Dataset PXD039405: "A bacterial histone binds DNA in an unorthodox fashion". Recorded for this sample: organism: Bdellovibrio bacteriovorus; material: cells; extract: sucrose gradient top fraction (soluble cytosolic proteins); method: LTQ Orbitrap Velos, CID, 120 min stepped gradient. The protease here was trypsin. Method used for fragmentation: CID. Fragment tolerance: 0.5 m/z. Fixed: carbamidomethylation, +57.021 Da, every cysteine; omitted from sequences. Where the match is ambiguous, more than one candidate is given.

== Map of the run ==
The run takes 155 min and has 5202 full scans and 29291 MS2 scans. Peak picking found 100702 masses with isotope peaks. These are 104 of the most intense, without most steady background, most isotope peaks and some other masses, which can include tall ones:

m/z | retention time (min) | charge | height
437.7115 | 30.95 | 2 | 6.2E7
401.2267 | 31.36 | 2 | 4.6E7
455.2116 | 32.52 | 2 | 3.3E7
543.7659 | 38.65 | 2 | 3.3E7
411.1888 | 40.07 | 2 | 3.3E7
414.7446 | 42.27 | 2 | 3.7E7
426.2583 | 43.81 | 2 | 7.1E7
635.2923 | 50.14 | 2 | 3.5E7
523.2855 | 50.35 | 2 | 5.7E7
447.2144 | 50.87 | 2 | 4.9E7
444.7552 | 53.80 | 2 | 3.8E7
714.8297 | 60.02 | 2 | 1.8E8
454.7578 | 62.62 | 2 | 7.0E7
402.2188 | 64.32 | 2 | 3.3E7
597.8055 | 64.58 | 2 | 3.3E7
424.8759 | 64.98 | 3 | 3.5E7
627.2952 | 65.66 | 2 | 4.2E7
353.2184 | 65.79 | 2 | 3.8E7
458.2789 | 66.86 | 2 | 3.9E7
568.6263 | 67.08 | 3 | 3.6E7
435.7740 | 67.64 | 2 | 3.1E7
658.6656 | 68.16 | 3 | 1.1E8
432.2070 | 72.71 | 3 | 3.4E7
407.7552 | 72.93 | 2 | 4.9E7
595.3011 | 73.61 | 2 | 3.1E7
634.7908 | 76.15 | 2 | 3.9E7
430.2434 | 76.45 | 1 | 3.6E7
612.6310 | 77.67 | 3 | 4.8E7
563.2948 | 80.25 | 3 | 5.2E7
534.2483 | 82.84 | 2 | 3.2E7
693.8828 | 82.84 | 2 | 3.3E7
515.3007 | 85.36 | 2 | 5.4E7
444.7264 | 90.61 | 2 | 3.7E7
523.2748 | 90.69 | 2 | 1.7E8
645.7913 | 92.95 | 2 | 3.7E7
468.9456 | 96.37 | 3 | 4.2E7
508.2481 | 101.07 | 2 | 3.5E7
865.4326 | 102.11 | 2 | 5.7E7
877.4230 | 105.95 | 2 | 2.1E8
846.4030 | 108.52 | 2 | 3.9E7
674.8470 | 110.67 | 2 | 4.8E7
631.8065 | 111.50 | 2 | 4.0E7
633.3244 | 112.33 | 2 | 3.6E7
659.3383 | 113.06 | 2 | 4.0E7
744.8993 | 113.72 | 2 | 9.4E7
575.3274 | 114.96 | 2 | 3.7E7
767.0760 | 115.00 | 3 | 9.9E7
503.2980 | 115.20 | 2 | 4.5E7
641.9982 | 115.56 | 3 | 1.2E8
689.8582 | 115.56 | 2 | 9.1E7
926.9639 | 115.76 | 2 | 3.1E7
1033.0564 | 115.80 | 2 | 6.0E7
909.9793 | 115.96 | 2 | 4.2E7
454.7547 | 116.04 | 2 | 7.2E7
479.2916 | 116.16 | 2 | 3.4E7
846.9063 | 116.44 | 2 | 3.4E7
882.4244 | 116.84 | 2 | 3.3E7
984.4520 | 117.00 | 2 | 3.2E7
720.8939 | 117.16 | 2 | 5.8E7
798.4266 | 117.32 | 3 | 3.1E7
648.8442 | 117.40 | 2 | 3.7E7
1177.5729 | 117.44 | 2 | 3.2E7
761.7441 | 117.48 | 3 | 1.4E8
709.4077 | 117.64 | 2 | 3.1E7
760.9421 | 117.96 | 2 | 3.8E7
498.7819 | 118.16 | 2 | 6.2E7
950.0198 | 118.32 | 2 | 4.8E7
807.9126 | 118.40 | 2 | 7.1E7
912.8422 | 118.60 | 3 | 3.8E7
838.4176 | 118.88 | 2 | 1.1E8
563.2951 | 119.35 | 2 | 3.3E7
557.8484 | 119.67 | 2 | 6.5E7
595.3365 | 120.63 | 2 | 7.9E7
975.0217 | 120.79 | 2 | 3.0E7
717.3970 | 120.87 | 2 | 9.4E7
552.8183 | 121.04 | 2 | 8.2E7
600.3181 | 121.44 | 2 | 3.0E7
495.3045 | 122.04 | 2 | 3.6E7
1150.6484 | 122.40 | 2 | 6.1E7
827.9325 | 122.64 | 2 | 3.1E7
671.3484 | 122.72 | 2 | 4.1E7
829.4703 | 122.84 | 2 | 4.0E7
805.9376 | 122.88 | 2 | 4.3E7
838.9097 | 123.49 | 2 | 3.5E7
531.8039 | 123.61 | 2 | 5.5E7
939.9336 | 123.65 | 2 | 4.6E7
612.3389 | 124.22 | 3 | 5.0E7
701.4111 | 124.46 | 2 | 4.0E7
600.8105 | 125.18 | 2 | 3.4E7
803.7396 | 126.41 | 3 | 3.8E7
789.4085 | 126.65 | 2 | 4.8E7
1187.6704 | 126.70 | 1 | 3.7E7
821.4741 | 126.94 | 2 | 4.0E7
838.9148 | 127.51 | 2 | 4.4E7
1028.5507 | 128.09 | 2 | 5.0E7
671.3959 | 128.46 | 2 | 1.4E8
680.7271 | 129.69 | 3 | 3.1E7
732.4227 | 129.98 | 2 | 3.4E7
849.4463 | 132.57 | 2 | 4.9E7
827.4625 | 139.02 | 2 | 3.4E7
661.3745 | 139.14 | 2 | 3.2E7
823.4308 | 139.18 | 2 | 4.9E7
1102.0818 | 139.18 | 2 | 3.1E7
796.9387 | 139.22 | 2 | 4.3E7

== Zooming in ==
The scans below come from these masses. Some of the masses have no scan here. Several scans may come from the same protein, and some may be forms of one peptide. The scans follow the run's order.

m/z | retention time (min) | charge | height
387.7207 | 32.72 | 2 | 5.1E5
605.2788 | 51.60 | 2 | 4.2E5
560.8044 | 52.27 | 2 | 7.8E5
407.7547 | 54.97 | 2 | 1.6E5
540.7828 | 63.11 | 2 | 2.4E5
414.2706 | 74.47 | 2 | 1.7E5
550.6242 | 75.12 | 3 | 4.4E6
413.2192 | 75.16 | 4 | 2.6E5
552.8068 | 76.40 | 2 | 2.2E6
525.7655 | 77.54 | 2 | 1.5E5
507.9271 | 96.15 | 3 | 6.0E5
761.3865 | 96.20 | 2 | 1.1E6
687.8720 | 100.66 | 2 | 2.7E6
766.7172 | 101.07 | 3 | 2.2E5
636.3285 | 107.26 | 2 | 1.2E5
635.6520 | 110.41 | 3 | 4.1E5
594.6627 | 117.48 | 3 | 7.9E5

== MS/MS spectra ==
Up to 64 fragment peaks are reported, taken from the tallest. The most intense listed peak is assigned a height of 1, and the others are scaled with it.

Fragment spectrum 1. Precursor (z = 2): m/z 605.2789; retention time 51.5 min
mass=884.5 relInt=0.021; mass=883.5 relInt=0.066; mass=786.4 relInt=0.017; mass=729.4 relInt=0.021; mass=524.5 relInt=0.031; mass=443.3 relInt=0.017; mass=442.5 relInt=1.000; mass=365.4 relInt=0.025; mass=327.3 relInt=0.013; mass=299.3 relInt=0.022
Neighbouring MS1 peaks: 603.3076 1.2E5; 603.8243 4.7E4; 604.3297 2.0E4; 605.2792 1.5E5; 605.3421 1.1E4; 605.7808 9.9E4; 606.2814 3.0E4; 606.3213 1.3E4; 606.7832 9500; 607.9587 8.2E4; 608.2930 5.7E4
ID: YYPGPSPGSER (90%)
From: Putative carboxypeptidase (ycjI, Q6MHV8)
Peak identities: 442.5 = y9(2+); 883.5 = y9; 365.4 = y7(2+); 299.3 = a2; 729.4 = y7; 884.5 = y9+i; 786.4 = y8; 327.3 = b2

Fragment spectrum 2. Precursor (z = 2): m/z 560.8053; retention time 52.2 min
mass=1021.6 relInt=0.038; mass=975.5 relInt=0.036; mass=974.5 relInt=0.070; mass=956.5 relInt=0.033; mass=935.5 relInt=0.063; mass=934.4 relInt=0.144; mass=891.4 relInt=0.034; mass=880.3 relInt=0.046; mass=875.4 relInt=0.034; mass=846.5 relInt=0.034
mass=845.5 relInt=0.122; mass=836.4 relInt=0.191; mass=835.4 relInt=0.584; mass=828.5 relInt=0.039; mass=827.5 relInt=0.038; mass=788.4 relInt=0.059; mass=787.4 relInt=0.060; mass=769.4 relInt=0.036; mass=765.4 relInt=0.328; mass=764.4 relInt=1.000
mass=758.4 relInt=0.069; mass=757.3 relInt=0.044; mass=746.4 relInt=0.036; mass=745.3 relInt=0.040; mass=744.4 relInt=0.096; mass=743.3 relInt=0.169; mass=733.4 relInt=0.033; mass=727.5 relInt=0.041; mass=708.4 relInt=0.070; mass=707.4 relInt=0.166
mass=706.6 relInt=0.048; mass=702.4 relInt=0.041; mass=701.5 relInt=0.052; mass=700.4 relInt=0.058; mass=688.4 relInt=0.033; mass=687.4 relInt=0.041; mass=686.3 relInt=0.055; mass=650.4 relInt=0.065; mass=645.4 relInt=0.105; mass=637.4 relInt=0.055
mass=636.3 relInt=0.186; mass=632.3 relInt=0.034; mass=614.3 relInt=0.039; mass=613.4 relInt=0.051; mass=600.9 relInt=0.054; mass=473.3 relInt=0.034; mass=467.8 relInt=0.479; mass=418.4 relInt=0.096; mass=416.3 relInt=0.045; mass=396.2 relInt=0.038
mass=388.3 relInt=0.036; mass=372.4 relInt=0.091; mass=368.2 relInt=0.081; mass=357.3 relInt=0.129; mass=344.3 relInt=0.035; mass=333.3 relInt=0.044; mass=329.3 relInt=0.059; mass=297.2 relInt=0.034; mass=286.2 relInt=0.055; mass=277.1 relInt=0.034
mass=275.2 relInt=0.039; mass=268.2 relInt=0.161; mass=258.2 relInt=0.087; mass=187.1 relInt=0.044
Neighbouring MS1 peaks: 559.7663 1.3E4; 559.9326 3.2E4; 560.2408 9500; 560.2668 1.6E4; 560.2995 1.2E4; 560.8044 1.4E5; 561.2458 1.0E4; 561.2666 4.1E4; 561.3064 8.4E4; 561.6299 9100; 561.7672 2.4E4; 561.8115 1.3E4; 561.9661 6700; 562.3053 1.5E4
ID: VSVAGAM[+15.9949]TLQK (99%)
From: Long-chain-fatty-acid--CoA ligase (fadD, Q6MM42)
Peak identities: 764.4 = y7; 835.4 = y8; 467.8 = y9(2+); 765.4 = y7+i; 836.4 = y8+i; 636.3 = y5; 707.4 = y6; 268.2 = b3-18; 934.4 = y9; 357.3 = b4; 418.4 = y8(2+); 258.2 = a3 or y2-17; 974.5 = b10; 708.4 = y6+i; 935.5 = y9+i; 329.3 = a4; 286.2 = b3; 637.4 = y5+i; 187.1 = b2; 828.5 = b9-18; 275.2 = y2; 396.2 = b5-18; 1021.6 = y10; 388.3 = y3; 975.5 = b10+i; 846.5 = b9; 632.3 = b7; 956.5 = b10-18; 733.4 = b8

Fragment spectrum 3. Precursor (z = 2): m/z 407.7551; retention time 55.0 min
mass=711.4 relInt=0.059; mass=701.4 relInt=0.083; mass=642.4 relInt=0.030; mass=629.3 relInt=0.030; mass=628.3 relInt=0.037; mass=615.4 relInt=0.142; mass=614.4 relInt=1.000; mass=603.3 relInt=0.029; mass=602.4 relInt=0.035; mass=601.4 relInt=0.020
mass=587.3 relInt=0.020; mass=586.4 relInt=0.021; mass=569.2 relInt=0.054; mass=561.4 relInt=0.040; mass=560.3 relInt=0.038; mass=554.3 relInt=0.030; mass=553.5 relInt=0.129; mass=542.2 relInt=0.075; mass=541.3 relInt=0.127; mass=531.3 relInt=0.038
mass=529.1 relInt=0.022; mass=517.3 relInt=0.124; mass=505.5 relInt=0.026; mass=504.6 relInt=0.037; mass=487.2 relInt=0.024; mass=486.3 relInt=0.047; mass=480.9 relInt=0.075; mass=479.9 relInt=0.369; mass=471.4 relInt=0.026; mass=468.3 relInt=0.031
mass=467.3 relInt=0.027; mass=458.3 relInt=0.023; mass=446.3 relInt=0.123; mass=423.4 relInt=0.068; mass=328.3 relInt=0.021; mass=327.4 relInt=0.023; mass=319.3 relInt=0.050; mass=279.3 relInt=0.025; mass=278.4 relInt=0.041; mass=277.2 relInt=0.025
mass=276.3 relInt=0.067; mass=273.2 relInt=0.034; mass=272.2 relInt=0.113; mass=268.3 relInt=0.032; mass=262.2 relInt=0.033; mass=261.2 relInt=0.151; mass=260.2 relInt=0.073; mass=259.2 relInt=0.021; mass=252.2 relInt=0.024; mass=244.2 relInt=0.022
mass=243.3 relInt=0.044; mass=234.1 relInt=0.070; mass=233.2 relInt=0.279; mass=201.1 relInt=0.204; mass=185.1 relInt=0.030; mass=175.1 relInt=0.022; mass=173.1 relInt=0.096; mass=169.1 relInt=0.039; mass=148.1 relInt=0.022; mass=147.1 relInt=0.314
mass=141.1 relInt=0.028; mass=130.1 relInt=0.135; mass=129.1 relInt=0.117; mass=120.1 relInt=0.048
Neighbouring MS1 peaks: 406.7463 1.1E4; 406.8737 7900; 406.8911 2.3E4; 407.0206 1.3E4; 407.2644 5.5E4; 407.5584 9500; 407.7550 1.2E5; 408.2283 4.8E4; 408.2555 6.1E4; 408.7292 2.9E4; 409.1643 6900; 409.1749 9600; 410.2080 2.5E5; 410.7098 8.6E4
ID: ISPAVLSK (99%)
From: S-adenosylmethionine-dependent methyltransferase domain-containing protein (Bd3615, Q6MHD5)
Peak identities: 614.4 = y6; 147.1 = y1; 201.1 = b2; 615.4 = y6+i; 130.1 = y1-17; 517.3 = y5; 446.3 = y4; 129.1 = y1-18; 173.1 = a2; 701.4 = y7; 234.1 = y2; 468.3 = b5

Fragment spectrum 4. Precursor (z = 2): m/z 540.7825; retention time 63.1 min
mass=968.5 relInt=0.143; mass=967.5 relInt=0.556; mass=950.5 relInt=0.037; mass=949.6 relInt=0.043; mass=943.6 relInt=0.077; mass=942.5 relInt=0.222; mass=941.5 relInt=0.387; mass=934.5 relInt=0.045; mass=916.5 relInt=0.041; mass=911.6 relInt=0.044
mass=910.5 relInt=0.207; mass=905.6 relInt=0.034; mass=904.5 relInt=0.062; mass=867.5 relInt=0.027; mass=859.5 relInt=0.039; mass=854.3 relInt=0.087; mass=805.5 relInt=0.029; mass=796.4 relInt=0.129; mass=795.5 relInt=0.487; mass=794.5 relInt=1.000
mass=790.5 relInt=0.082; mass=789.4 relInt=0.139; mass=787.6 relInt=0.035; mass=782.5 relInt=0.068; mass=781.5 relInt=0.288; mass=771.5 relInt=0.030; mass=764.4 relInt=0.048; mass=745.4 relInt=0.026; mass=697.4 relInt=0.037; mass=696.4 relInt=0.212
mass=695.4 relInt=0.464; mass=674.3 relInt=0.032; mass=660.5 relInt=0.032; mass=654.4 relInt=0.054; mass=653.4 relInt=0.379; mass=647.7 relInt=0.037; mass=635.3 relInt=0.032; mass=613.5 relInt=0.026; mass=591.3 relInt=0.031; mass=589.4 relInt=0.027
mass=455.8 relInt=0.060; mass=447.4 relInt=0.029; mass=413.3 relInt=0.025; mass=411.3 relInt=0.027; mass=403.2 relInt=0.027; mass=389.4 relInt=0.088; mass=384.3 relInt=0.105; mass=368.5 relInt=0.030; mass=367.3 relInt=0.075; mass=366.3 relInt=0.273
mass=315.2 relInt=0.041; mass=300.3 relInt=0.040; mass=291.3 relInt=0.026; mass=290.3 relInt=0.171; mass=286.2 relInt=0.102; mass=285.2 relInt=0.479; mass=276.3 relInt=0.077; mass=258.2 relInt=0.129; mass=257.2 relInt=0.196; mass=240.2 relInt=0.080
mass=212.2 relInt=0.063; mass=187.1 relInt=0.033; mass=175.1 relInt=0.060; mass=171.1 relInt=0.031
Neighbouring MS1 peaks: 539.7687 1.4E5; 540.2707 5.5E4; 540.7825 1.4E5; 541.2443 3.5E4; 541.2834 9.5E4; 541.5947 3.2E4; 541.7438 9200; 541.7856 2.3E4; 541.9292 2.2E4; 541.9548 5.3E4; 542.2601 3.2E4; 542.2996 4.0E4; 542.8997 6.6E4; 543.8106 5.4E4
ID: IGEQYTIEK (99%)
From: ABC-type organic solvent resistance transport system ATP-binding protein (Bd3412, Q6MHX2)
Peak identities: 967.5 = y8; 653.4 = y5; 781.5 = y6; 910.5 = y7; 968.5 = y8+i; 389.4 = y3; 276.3 = y2; 782.5 = y6+i; 455.8 = y7(2+); 654.4 = y5+i; 764.4 = y6-17; 934.5 = b8; 911.6 = y7+i; 916.5 = b8-18; 300.3 = b3; 674.3 = b6-18; 635.3 = y5-18; 171.1 = b2; 591.3 = b5; 805.5 = b7

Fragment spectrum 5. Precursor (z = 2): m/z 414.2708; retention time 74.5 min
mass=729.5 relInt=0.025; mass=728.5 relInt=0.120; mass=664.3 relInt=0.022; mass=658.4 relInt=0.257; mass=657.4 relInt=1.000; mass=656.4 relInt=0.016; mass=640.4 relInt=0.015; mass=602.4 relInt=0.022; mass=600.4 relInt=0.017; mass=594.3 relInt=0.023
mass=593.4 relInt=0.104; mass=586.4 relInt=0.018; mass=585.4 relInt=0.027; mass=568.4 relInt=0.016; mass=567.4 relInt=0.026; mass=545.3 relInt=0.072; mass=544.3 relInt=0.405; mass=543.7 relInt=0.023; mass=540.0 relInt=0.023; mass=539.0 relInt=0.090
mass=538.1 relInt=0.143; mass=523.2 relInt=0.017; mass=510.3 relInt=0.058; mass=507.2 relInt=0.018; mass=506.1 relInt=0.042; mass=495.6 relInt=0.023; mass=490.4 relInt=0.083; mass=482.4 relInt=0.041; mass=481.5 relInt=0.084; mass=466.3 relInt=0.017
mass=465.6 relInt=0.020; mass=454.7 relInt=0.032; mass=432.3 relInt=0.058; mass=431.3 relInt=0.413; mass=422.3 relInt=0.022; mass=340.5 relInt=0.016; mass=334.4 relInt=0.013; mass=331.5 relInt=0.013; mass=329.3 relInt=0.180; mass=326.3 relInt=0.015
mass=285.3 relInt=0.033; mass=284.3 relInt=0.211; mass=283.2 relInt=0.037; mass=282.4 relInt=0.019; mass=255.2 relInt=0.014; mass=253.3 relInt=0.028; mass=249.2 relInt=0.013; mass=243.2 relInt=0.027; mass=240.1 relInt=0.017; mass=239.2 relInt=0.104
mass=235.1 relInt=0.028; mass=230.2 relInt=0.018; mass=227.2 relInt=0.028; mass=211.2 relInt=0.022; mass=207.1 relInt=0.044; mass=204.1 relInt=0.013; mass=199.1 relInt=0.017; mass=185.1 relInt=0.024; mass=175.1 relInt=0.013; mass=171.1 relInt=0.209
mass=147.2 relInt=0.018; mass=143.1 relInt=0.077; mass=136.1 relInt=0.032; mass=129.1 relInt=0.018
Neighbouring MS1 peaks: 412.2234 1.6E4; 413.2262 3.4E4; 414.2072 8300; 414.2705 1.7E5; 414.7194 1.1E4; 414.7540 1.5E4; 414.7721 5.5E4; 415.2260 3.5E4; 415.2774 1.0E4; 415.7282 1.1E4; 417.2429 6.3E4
ID: VALLLNGK (99%)
From: ABC-type organic solvent resistance transport system ATP-binding protein (Bd3412, Q6MHX2)
Peak identities: 657.4 = y6; 431.3 = y4; 544.3 = y5; 658.4 = y6+i; 284.3 = b3; 171.1 = b2; 329.3 = y6(2+); 728.5 = y7; 143.1 = a2; 545.3 = y5+i; 432.3 = y4+i; 510.3 = b5; 729.5 = y7+i; 664.3 = b7-17

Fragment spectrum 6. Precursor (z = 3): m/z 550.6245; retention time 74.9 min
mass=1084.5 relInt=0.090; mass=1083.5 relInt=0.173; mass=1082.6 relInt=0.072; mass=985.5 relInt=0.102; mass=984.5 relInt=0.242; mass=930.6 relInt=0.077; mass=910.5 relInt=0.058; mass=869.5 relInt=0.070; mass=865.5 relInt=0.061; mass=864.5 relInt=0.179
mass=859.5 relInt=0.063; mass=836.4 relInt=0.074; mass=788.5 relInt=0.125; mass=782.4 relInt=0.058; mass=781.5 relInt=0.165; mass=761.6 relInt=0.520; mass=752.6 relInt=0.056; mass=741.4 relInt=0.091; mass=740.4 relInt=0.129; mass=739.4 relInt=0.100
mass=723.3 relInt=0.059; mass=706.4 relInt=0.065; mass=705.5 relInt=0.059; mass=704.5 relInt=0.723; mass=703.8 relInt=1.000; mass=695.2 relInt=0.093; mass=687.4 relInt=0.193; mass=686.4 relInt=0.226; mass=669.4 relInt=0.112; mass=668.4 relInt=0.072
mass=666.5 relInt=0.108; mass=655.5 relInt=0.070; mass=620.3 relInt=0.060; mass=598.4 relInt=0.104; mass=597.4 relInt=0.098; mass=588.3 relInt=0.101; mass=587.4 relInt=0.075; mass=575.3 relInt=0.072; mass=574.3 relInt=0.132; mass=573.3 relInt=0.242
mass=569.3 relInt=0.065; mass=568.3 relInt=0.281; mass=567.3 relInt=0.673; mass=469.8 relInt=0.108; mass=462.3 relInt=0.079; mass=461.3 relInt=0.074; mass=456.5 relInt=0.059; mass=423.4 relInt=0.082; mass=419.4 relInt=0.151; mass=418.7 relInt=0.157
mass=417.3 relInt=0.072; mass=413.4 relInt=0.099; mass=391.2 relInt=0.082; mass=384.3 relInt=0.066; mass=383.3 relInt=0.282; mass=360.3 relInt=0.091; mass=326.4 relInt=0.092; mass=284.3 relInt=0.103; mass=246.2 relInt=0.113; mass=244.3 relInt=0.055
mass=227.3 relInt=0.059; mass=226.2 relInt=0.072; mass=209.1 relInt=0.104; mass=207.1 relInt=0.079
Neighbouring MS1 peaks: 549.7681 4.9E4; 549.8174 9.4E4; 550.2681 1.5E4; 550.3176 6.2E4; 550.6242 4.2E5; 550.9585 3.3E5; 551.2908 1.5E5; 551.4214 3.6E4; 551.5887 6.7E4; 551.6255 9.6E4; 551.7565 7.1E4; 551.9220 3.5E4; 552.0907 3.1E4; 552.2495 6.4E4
ID: KDPNLTAEDVIAHAR (99%)
From: Long-chain-fatty-acid--CoA ligase (fadD, Q6MM42)
Peak identities: 703.8 = y13(2+); 567.3 = y5; 761.6 = y14(2+); 383.3 = y3; 984.5 = b9; 1083.5 = b10; 781.5 = y7; 740.4 = b7; 246.2 = y2; 669.4 = b6; 666.5 = y6; 469.8 = y13(3+); 598.4 = y11(2+); 284.3 = y5(2+); 985.5 = b9+i; 1084.5 = b10+i; 391.2 = y7(2+); 1082.6 = y10; 226.2 = b2-18; 869.5 = b8; 655.5 = y12(2+); 384.3 = y3+i; 782.4 = y7+i; 910.5 = y8; 752.6 = y14-18(2+); 244.3 = b2

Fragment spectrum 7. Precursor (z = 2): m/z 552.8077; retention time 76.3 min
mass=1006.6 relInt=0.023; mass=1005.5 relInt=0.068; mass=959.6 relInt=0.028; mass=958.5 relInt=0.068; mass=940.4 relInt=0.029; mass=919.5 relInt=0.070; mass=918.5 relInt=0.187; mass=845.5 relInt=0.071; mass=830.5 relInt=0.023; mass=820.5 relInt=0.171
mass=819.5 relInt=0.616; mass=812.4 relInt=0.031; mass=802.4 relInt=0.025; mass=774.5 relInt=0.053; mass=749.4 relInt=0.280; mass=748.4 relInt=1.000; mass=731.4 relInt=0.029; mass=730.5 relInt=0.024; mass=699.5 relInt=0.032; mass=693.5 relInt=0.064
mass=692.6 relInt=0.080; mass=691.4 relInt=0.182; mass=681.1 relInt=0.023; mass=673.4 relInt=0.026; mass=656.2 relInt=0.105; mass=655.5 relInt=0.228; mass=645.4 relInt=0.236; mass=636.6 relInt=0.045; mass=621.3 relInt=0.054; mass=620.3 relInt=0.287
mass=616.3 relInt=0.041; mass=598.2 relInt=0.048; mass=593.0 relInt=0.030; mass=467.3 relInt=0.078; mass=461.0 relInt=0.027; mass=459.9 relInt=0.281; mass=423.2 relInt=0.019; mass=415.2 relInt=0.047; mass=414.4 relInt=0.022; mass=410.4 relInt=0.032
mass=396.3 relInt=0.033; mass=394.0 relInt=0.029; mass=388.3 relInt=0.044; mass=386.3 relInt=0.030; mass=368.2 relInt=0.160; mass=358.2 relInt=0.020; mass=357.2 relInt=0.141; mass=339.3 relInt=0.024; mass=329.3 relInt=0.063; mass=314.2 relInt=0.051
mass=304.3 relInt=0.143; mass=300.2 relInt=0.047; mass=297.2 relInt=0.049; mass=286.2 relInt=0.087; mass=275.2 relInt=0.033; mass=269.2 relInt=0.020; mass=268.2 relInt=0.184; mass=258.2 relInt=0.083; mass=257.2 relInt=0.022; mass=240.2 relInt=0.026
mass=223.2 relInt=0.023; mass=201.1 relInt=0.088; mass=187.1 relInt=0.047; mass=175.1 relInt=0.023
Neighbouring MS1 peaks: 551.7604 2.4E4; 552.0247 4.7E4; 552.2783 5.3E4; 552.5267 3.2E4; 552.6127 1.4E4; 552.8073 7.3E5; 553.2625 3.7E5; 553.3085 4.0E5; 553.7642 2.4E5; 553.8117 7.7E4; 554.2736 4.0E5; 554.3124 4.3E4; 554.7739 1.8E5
Relative to scan 2, this peptide measures about 16.00 Da lighter. The peaks in common include that scan's b2, b3, b4, y2 and y3. Moved by the same mass: scan 2's b7 to 616.3, b9 to 830.5, b10 to 958.5, y5 to 620.3, y6 to 691.4.
ID: VSVAGAMTLQK (99%)
From: Long-chain-fatty-acid--CoA ligase (fadD, Q6MM42)
Peak identities: 748.4 = y7; 819.5 = y8; 620.3 = y5; 459.9 = y9(2+); 749.4 = y7+i; 918.5 = y9; 268.2 = b3-18; 691.4 = y6; 820.5 = y8+i; 357.2 = b4; 286.2 = b3; 258.2 = a3; 467.3 = b6-18; 919.5 = y9+i; 958.5 = b10; 1005.5 = y10; 329.3 = a4; 621.3 = y5+i; 187.1 = b2; 388.3 = y3; 616.3 = b7; 275.2 = y2; 396.3 = b5-18; 812.4 = b9-18; 940.4 = b10-18; 731.4 = y7-17; 959.6 = b10+i; 673.4 = y6-18; 339.3 = b4-18; 1006.6 = y10+i; 830.5 = b9; 414.4 = b5; 257.2 = y2-18; 358.2 = b4+i

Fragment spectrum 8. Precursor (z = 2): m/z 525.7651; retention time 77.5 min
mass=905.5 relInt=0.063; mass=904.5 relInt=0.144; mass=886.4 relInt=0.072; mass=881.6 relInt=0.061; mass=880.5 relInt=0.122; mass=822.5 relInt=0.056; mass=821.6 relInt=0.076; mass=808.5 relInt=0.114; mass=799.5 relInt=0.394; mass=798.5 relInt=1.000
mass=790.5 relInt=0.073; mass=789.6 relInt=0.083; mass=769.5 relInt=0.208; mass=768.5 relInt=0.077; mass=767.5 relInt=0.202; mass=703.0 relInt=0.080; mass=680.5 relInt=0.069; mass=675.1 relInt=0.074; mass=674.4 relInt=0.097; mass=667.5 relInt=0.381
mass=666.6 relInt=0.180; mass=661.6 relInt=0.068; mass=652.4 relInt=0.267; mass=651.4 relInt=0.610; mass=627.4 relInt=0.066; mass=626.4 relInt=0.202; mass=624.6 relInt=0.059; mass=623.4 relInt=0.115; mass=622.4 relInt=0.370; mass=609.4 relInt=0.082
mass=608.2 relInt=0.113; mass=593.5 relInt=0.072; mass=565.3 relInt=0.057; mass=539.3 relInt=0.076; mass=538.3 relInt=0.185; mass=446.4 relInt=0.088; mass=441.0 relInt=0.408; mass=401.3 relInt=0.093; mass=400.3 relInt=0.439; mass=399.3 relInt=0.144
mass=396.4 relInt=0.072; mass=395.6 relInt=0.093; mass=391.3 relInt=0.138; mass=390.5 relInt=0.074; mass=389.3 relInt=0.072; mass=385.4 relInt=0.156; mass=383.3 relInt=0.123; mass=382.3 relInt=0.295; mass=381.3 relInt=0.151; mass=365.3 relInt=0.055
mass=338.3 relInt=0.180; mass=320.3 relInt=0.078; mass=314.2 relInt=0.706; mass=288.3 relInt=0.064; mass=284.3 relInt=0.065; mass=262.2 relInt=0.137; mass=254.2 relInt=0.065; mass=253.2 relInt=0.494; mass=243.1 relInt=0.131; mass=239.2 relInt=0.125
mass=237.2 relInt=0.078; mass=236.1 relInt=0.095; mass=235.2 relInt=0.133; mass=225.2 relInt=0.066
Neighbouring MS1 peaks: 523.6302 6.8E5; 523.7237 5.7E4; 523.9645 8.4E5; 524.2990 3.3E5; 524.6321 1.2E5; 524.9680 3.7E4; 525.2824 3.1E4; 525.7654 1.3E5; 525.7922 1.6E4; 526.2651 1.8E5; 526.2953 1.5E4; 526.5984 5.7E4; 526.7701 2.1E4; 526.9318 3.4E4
ID: DHFLIYDK (99%)
From: S-adenosylmethionine-dependent methyltransferase domain-containing protein (Bd3615, Q6MHD5)
Peak identities: 798.5 = y6; 651.4 = y5; 253.2 = b2; 400.3 = b3; 799.5 = y6+i; 382.3 = b3-18; 652.4 = y5+i; 626.4 = b5; 538.3 = y4; 904.5 = b7; 262.2 = y2; 235.2 = b2-18; 401.3 = b3+i; 539.3 = y4+i; 886.4 = b7-18; 627.4 = b5+i; 225.2 = a2; 905.5 = b7+i

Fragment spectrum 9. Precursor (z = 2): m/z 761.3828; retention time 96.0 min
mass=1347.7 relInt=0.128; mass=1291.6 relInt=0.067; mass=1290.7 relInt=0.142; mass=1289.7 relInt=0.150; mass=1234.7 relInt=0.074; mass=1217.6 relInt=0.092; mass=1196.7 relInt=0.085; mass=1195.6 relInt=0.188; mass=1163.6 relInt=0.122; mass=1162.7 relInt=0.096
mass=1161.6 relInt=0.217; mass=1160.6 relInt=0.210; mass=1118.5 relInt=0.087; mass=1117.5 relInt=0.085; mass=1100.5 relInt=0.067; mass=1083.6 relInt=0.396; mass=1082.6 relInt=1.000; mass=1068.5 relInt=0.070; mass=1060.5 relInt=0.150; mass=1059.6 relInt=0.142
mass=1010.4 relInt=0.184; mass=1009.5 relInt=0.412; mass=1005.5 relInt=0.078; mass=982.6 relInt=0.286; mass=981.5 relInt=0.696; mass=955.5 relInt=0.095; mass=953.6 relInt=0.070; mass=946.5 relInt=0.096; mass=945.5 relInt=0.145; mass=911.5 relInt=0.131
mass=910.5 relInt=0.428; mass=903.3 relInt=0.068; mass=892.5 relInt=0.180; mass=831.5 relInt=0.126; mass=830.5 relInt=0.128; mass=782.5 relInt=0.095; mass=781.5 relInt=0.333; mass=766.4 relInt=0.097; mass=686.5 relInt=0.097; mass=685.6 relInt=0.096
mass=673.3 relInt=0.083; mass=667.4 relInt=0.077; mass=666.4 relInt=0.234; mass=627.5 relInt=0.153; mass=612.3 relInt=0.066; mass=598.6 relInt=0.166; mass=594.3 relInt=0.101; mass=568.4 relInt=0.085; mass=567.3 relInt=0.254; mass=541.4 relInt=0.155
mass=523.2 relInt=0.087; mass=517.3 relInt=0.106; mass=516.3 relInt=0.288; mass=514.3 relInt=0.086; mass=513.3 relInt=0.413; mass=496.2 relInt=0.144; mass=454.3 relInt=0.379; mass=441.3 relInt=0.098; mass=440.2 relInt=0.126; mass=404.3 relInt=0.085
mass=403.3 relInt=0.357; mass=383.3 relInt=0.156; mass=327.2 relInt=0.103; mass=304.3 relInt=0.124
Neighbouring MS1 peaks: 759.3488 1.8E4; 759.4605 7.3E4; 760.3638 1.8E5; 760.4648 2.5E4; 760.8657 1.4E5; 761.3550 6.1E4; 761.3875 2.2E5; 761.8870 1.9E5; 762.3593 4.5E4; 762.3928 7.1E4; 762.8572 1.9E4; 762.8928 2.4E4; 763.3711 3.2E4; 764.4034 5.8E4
Against scan 6, this peptide measures about 128.10 Da lighter. The peaks in common include scan 6's y3, y5, y6, y7, y8, y10 and y11(2+). Moved by the same mass: scan 6's b6 to 541.4 (b5 here), b7 to 612.3 (b6 here), b10 to 955.5 (b9 here).
ID: DPNLTAEDVIAHAR (99%)
From: Long-chain-fatty-acid--CoA ligase (fadD, Q6MM42)
Peak identities: 1082.6 = y10; 981.5 = y9; 910.5 = y8; 513.3 = a5; 1083.6 = y10+i; 454.3 = y4; 781.5 = y7; 982.6 = y9+i; 567.3 = y5; 666.4 = y6; 1195.6 = y11; 892.5 = y8-18; 598.6 = y11(2+); 383.3 = y3; 541.4 = b5; 911.5 = y8+i; 1347.7 = b13; 440.2 = b4; 327.2 = b3; 594.3 = b6-18; 782.5 = y7+i; 955.5 = b9; 523.2 = b5-18; 568.4 = y5+i; 1196.7 = y11+i; 667.4 = y6+i; 1068.5 = b10; 612.3 = b6

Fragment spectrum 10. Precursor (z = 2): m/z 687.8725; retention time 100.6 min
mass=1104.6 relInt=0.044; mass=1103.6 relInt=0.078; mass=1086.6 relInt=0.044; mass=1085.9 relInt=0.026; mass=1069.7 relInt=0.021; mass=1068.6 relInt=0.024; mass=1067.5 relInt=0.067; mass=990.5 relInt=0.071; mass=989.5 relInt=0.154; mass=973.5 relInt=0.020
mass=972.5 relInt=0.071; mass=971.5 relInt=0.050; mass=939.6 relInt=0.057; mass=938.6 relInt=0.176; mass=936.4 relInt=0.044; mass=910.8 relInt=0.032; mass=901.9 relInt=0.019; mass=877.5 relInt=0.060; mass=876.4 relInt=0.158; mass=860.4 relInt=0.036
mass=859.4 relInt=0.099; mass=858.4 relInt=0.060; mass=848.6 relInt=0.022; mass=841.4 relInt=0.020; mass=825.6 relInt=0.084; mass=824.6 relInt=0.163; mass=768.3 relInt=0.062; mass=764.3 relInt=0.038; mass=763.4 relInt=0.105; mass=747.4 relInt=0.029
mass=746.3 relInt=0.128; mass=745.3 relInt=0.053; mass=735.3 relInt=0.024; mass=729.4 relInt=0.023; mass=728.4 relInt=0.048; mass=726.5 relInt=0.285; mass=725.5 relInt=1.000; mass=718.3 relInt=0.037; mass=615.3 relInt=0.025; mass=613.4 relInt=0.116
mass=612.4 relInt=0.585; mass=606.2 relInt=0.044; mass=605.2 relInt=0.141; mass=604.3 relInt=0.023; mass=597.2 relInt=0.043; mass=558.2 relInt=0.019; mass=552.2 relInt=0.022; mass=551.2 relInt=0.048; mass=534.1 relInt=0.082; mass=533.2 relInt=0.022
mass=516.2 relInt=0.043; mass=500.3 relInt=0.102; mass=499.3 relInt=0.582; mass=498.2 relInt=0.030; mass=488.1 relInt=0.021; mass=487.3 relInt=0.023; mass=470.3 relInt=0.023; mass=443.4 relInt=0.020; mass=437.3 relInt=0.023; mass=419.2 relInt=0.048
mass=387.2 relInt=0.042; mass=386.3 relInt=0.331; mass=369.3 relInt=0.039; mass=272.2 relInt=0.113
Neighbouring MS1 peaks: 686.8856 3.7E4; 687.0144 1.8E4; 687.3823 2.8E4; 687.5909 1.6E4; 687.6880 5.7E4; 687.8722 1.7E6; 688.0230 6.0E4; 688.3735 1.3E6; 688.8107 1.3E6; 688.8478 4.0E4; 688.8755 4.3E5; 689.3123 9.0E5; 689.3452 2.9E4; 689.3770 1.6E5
ID: YGSENVLILNPR (99%)
From: Long-chain-fatty-acid--CoA ligase (fadD, Q6MM42)
Peak identities: 725.5 = y6; 612.4 = y5; 499.3 = y4; 386.3 = y3; 726.5 = y6+i; 938.6 = y8; 824.6 = y7; 876.4 = b8; 989.5 = b9; 746.3 = b7-17; 613.4 = y5+i; 272.2 = y2; 763.4 = b7; 500.3 = y4+i; 859.4 = b8-17; 825.6 = y7+i; 534.1 = b5-17; 1103.6 = b10; 990.5 = b9+i; 972.5 = b9-17; 858.4 = b8-18; 877.5 = b8+i; 939.6 = y8+i; 745.3 = b7-18; 971.5 = b9-18; 551.2 = b5; 419.2 = b4-18; 1104.6 = b10+i; 1086.6 = b10-17; 387.2 = y3+i; 369.3 = y3-17; 764.3 = b7+i; 860.4 = b8-17+i; 747.4 = b7-17+i; 735.3 = a7; 437.3 = b4; 552.2 = b5+i; 533.2 = b5-18; 973.5 = b9-17+i

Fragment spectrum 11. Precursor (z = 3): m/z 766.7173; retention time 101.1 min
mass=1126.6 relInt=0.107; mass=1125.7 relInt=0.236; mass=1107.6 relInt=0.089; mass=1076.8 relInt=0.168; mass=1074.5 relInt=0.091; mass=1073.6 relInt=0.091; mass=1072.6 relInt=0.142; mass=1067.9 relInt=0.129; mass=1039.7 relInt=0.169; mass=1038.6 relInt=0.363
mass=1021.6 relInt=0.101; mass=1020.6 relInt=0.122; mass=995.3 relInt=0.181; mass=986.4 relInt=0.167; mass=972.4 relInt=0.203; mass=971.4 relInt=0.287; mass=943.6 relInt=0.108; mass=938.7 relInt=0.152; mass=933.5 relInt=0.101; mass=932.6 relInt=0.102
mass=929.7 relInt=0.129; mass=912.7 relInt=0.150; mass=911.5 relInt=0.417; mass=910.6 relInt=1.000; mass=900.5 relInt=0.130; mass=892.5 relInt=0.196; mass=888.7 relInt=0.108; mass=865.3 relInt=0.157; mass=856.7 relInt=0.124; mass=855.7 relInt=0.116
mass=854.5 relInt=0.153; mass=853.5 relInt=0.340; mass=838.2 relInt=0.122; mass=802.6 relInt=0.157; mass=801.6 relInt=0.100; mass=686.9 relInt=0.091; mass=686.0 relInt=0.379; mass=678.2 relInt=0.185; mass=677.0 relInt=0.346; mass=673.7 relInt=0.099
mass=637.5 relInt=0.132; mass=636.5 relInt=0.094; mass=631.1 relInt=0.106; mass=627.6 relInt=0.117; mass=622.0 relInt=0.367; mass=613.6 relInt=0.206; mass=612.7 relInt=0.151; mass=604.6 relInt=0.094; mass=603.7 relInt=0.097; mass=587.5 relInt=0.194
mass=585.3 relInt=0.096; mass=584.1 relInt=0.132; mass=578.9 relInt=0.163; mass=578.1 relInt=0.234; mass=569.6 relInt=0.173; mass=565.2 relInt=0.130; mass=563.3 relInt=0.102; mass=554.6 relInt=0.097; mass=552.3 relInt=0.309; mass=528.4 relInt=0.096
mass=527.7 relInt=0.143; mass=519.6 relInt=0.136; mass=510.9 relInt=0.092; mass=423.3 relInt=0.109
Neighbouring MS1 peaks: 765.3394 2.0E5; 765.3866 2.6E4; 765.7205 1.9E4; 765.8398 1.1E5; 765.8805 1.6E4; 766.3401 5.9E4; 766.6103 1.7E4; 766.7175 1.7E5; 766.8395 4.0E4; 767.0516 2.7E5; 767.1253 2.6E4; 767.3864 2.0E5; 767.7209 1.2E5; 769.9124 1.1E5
ID: IFHQTSWATTSQGTSIELYK (99%)
From: Putative carboxypeptidase (ycjI, Q6MHV8)
Peak identities: 910.6 = y8; 911.5 = y8+i; 686.0 = b12-18(2+); 622.0 = b11-18(2+); 1038.6 = y9; 853.5 = y7; 552.3 = y4; 971.4 = b8; 1125.7 = y10; 972.4 = b8+i; 892.5 = y8-18; 587.5 = b10(2+); 1039.7 = y9+i; 1076.8 = b19(2+); 854.5 = y7+i; 938.7 = b17(2+); 1072.6 = b9; 900.5 = b7; 1020.6 = y9-18; 423.3 = y3; 943.6 = a8; 1126.6 = y10+i; 631.1 = b11(2+); 563.3 = y10(2+); 1073.6 = b9+i

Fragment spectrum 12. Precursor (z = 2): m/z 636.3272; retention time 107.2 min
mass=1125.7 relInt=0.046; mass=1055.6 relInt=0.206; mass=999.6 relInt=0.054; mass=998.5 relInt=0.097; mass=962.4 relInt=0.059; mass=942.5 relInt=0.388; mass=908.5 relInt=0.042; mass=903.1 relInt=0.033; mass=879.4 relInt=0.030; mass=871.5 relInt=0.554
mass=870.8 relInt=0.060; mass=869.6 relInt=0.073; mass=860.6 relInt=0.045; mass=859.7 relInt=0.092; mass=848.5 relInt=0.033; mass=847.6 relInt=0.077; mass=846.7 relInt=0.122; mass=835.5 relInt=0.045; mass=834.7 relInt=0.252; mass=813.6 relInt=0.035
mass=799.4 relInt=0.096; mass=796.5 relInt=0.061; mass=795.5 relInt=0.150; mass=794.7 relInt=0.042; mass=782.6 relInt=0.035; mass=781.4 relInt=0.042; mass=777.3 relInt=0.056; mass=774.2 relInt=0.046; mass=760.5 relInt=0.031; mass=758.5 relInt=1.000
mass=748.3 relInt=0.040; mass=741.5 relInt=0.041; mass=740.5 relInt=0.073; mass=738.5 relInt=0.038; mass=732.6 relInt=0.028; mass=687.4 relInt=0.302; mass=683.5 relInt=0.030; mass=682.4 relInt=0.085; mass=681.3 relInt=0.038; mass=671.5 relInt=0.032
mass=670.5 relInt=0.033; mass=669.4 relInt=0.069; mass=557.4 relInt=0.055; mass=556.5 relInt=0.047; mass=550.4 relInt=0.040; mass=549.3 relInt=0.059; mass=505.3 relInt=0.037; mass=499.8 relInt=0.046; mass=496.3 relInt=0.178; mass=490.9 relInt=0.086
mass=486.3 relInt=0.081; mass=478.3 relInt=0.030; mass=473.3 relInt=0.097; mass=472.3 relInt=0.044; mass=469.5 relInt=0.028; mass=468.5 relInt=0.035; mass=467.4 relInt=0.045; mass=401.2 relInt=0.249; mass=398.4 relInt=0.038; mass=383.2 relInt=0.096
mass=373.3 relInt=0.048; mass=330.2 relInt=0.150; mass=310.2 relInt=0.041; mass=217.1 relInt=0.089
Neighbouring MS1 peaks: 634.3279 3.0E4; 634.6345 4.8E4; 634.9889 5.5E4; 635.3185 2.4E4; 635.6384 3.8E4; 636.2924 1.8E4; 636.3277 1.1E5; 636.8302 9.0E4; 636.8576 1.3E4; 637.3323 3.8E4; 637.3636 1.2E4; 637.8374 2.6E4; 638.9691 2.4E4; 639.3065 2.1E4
ID: SELAIADVYYK (99%)
From: Competence protein ComL (comL, Q6MRG1)
Peak identities: 758.5 = y6; 871.5 = y7; 942.5 = y8; 687.4 = y5; 401.2 = b4; 1055.6 = y9; 496.3 = b5-18; 330.2 = b3; 473.3 = y3; 799.4 = b8; 383.2 = b4-18; 217.1 = b2; 682.4 = b7-18; 486.3 = a5; 669.4 = y5-18; 962.4 = b9; 557.4 = a6; 373.3 = a4; 1125.7 = b10; 781.4 = b8-18; 310.2 = y2; 670.5 = y5-18+i; 683.5 = b7-18+i

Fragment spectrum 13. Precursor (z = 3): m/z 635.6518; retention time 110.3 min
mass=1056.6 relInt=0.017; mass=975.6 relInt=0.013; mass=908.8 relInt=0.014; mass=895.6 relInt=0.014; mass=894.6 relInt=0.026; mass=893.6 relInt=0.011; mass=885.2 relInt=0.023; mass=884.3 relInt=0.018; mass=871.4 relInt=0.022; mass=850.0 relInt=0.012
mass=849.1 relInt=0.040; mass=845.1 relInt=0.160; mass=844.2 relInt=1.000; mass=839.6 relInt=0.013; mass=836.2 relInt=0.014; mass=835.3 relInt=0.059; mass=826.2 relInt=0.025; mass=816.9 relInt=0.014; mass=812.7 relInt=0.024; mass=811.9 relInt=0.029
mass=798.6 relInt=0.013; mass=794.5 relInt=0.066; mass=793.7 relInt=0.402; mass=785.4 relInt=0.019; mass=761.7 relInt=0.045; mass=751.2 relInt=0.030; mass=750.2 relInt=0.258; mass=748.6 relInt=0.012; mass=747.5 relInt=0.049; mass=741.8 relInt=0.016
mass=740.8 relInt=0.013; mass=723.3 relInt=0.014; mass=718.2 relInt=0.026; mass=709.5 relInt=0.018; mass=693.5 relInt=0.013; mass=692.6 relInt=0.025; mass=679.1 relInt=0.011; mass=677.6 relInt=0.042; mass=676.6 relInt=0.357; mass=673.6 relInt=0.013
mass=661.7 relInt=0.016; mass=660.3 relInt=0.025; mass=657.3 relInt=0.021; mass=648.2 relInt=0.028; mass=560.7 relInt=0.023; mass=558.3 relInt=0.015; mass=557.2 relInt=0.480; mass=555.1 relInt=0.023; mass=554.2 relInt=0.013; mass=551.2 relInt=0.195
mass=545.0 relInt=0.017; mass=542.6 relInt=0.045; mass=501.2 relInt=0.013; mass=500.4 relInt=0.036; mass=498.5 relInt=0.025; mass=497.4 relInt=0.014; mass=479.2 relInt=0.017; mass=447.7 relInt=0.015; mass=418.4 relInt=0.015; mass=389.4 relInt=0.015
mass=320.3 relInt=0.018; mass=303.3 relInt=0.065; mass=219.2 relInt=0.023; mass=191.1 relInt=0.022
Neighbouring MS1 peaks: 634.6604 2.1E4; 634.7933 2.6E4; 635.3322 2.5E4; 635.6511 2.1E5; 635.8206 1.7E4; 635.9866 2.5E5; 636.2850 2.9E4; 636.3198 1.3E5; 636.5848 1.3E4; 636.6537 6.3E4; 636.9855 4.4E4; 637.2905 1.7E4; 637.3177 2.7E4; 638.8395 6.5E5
ID: AFTSM[+15.9949]GVSLTFSELDRK (99%)
From: Long-chain-fatty-acid--CoA ligase (fadD, Q6MM42)
Peak identities: 844.2 = y15(2+); 557.2 = y15-18(3+); 793.7 = y14(2+); 676.6 = y12(2+); 750.2 = y13(2+); 303.3 = y2; 747.5 = y6; 648.2 = y11(2+); 894.6 = y7; 660.3 = y5; 498.5 = y8(2+); 555.1 = y9(2+); 219.2 = b2; 191.1 = a2; 895.6 = y7+i; 748.6 = y6+i

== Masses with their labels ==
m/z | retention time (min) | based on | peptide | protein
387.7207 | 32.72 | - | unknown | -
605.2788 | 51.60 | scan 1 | YYPGPSPGSER | ycjI
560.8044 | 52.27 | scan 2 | VSVAGAM[+15.9949]TLQK | fadD
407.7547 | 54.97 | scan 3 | ISPAVLSK | S-adenosylmethionine-dependent methyltransferase domain-containing protein (Q6MHD5)
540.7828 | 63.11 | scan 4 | IGEQYTIEK | ABC-type organic solvent resistance transport system ATP-binding protein (Q6MHX2)
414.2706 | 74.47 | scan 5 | VALLLNGK | ABC-type organic solvent resistance transport system ATP-binding protein (Q6MHX2)
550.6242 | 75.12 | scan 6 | KDPNLTAEDVIAHAR | fadD
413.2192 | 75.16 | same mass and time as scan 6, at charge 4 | KDPNLTAEDVIAHAR | fadD
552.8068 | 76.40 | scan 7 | VSVAGAMTLQK | fadD
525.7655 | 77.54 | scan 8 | DHFLIYDK | S-adenosylmethionine-dependent methyltransferase domain-containing protein (Q6MHD5)
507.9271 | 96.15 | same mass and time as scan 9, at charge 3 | DPNLTAEDVIAHAR | fadD
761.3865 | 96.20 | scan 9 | DPNLTAEDVIAHAR | fadD
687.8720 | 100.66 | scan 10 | YGSENVLILNPR | fadD
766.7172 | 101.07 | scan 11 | IFHQTSWATTSQGTSIELYK | ycjI
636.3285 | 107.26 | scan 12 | SELAIADVYYK | comL
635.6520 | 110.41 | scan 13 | AFTSM[+15.9949]GVSLTFSELDRK | fadD
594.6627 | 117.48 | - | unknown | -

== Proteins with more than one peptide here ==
- Scans 1 and 11: 2 peptides of Putative carboxypeptidase (ycjI, Q6MHV8). These scans cover residues 5-24 and 117-127 of its 231 residues.
- Scans 2, 6, 7, 9, 10 and 13: 5 peptides of Long-chain-fatty-acid--CoA ligase (fadD, Q6MM42). These scans cover residues 41-57, 275-286, 329-339 and 504-518 of its 554 residues.
- Scans 3 and 8: 2 peptides of S-adenosylmethionine-dependent methyltransferase domain-containing protein (Bd3615, Q6MHD5). These scans cover residues 46-53 and 269-276 of its 305 residues.
- Scans 4 and 5: 2 peptides of ABC-type organic solvent resistance transport system ATP-binding protein (Bd3412, Q6MHX2). These scans cover residues 214-230 of its 248 residues.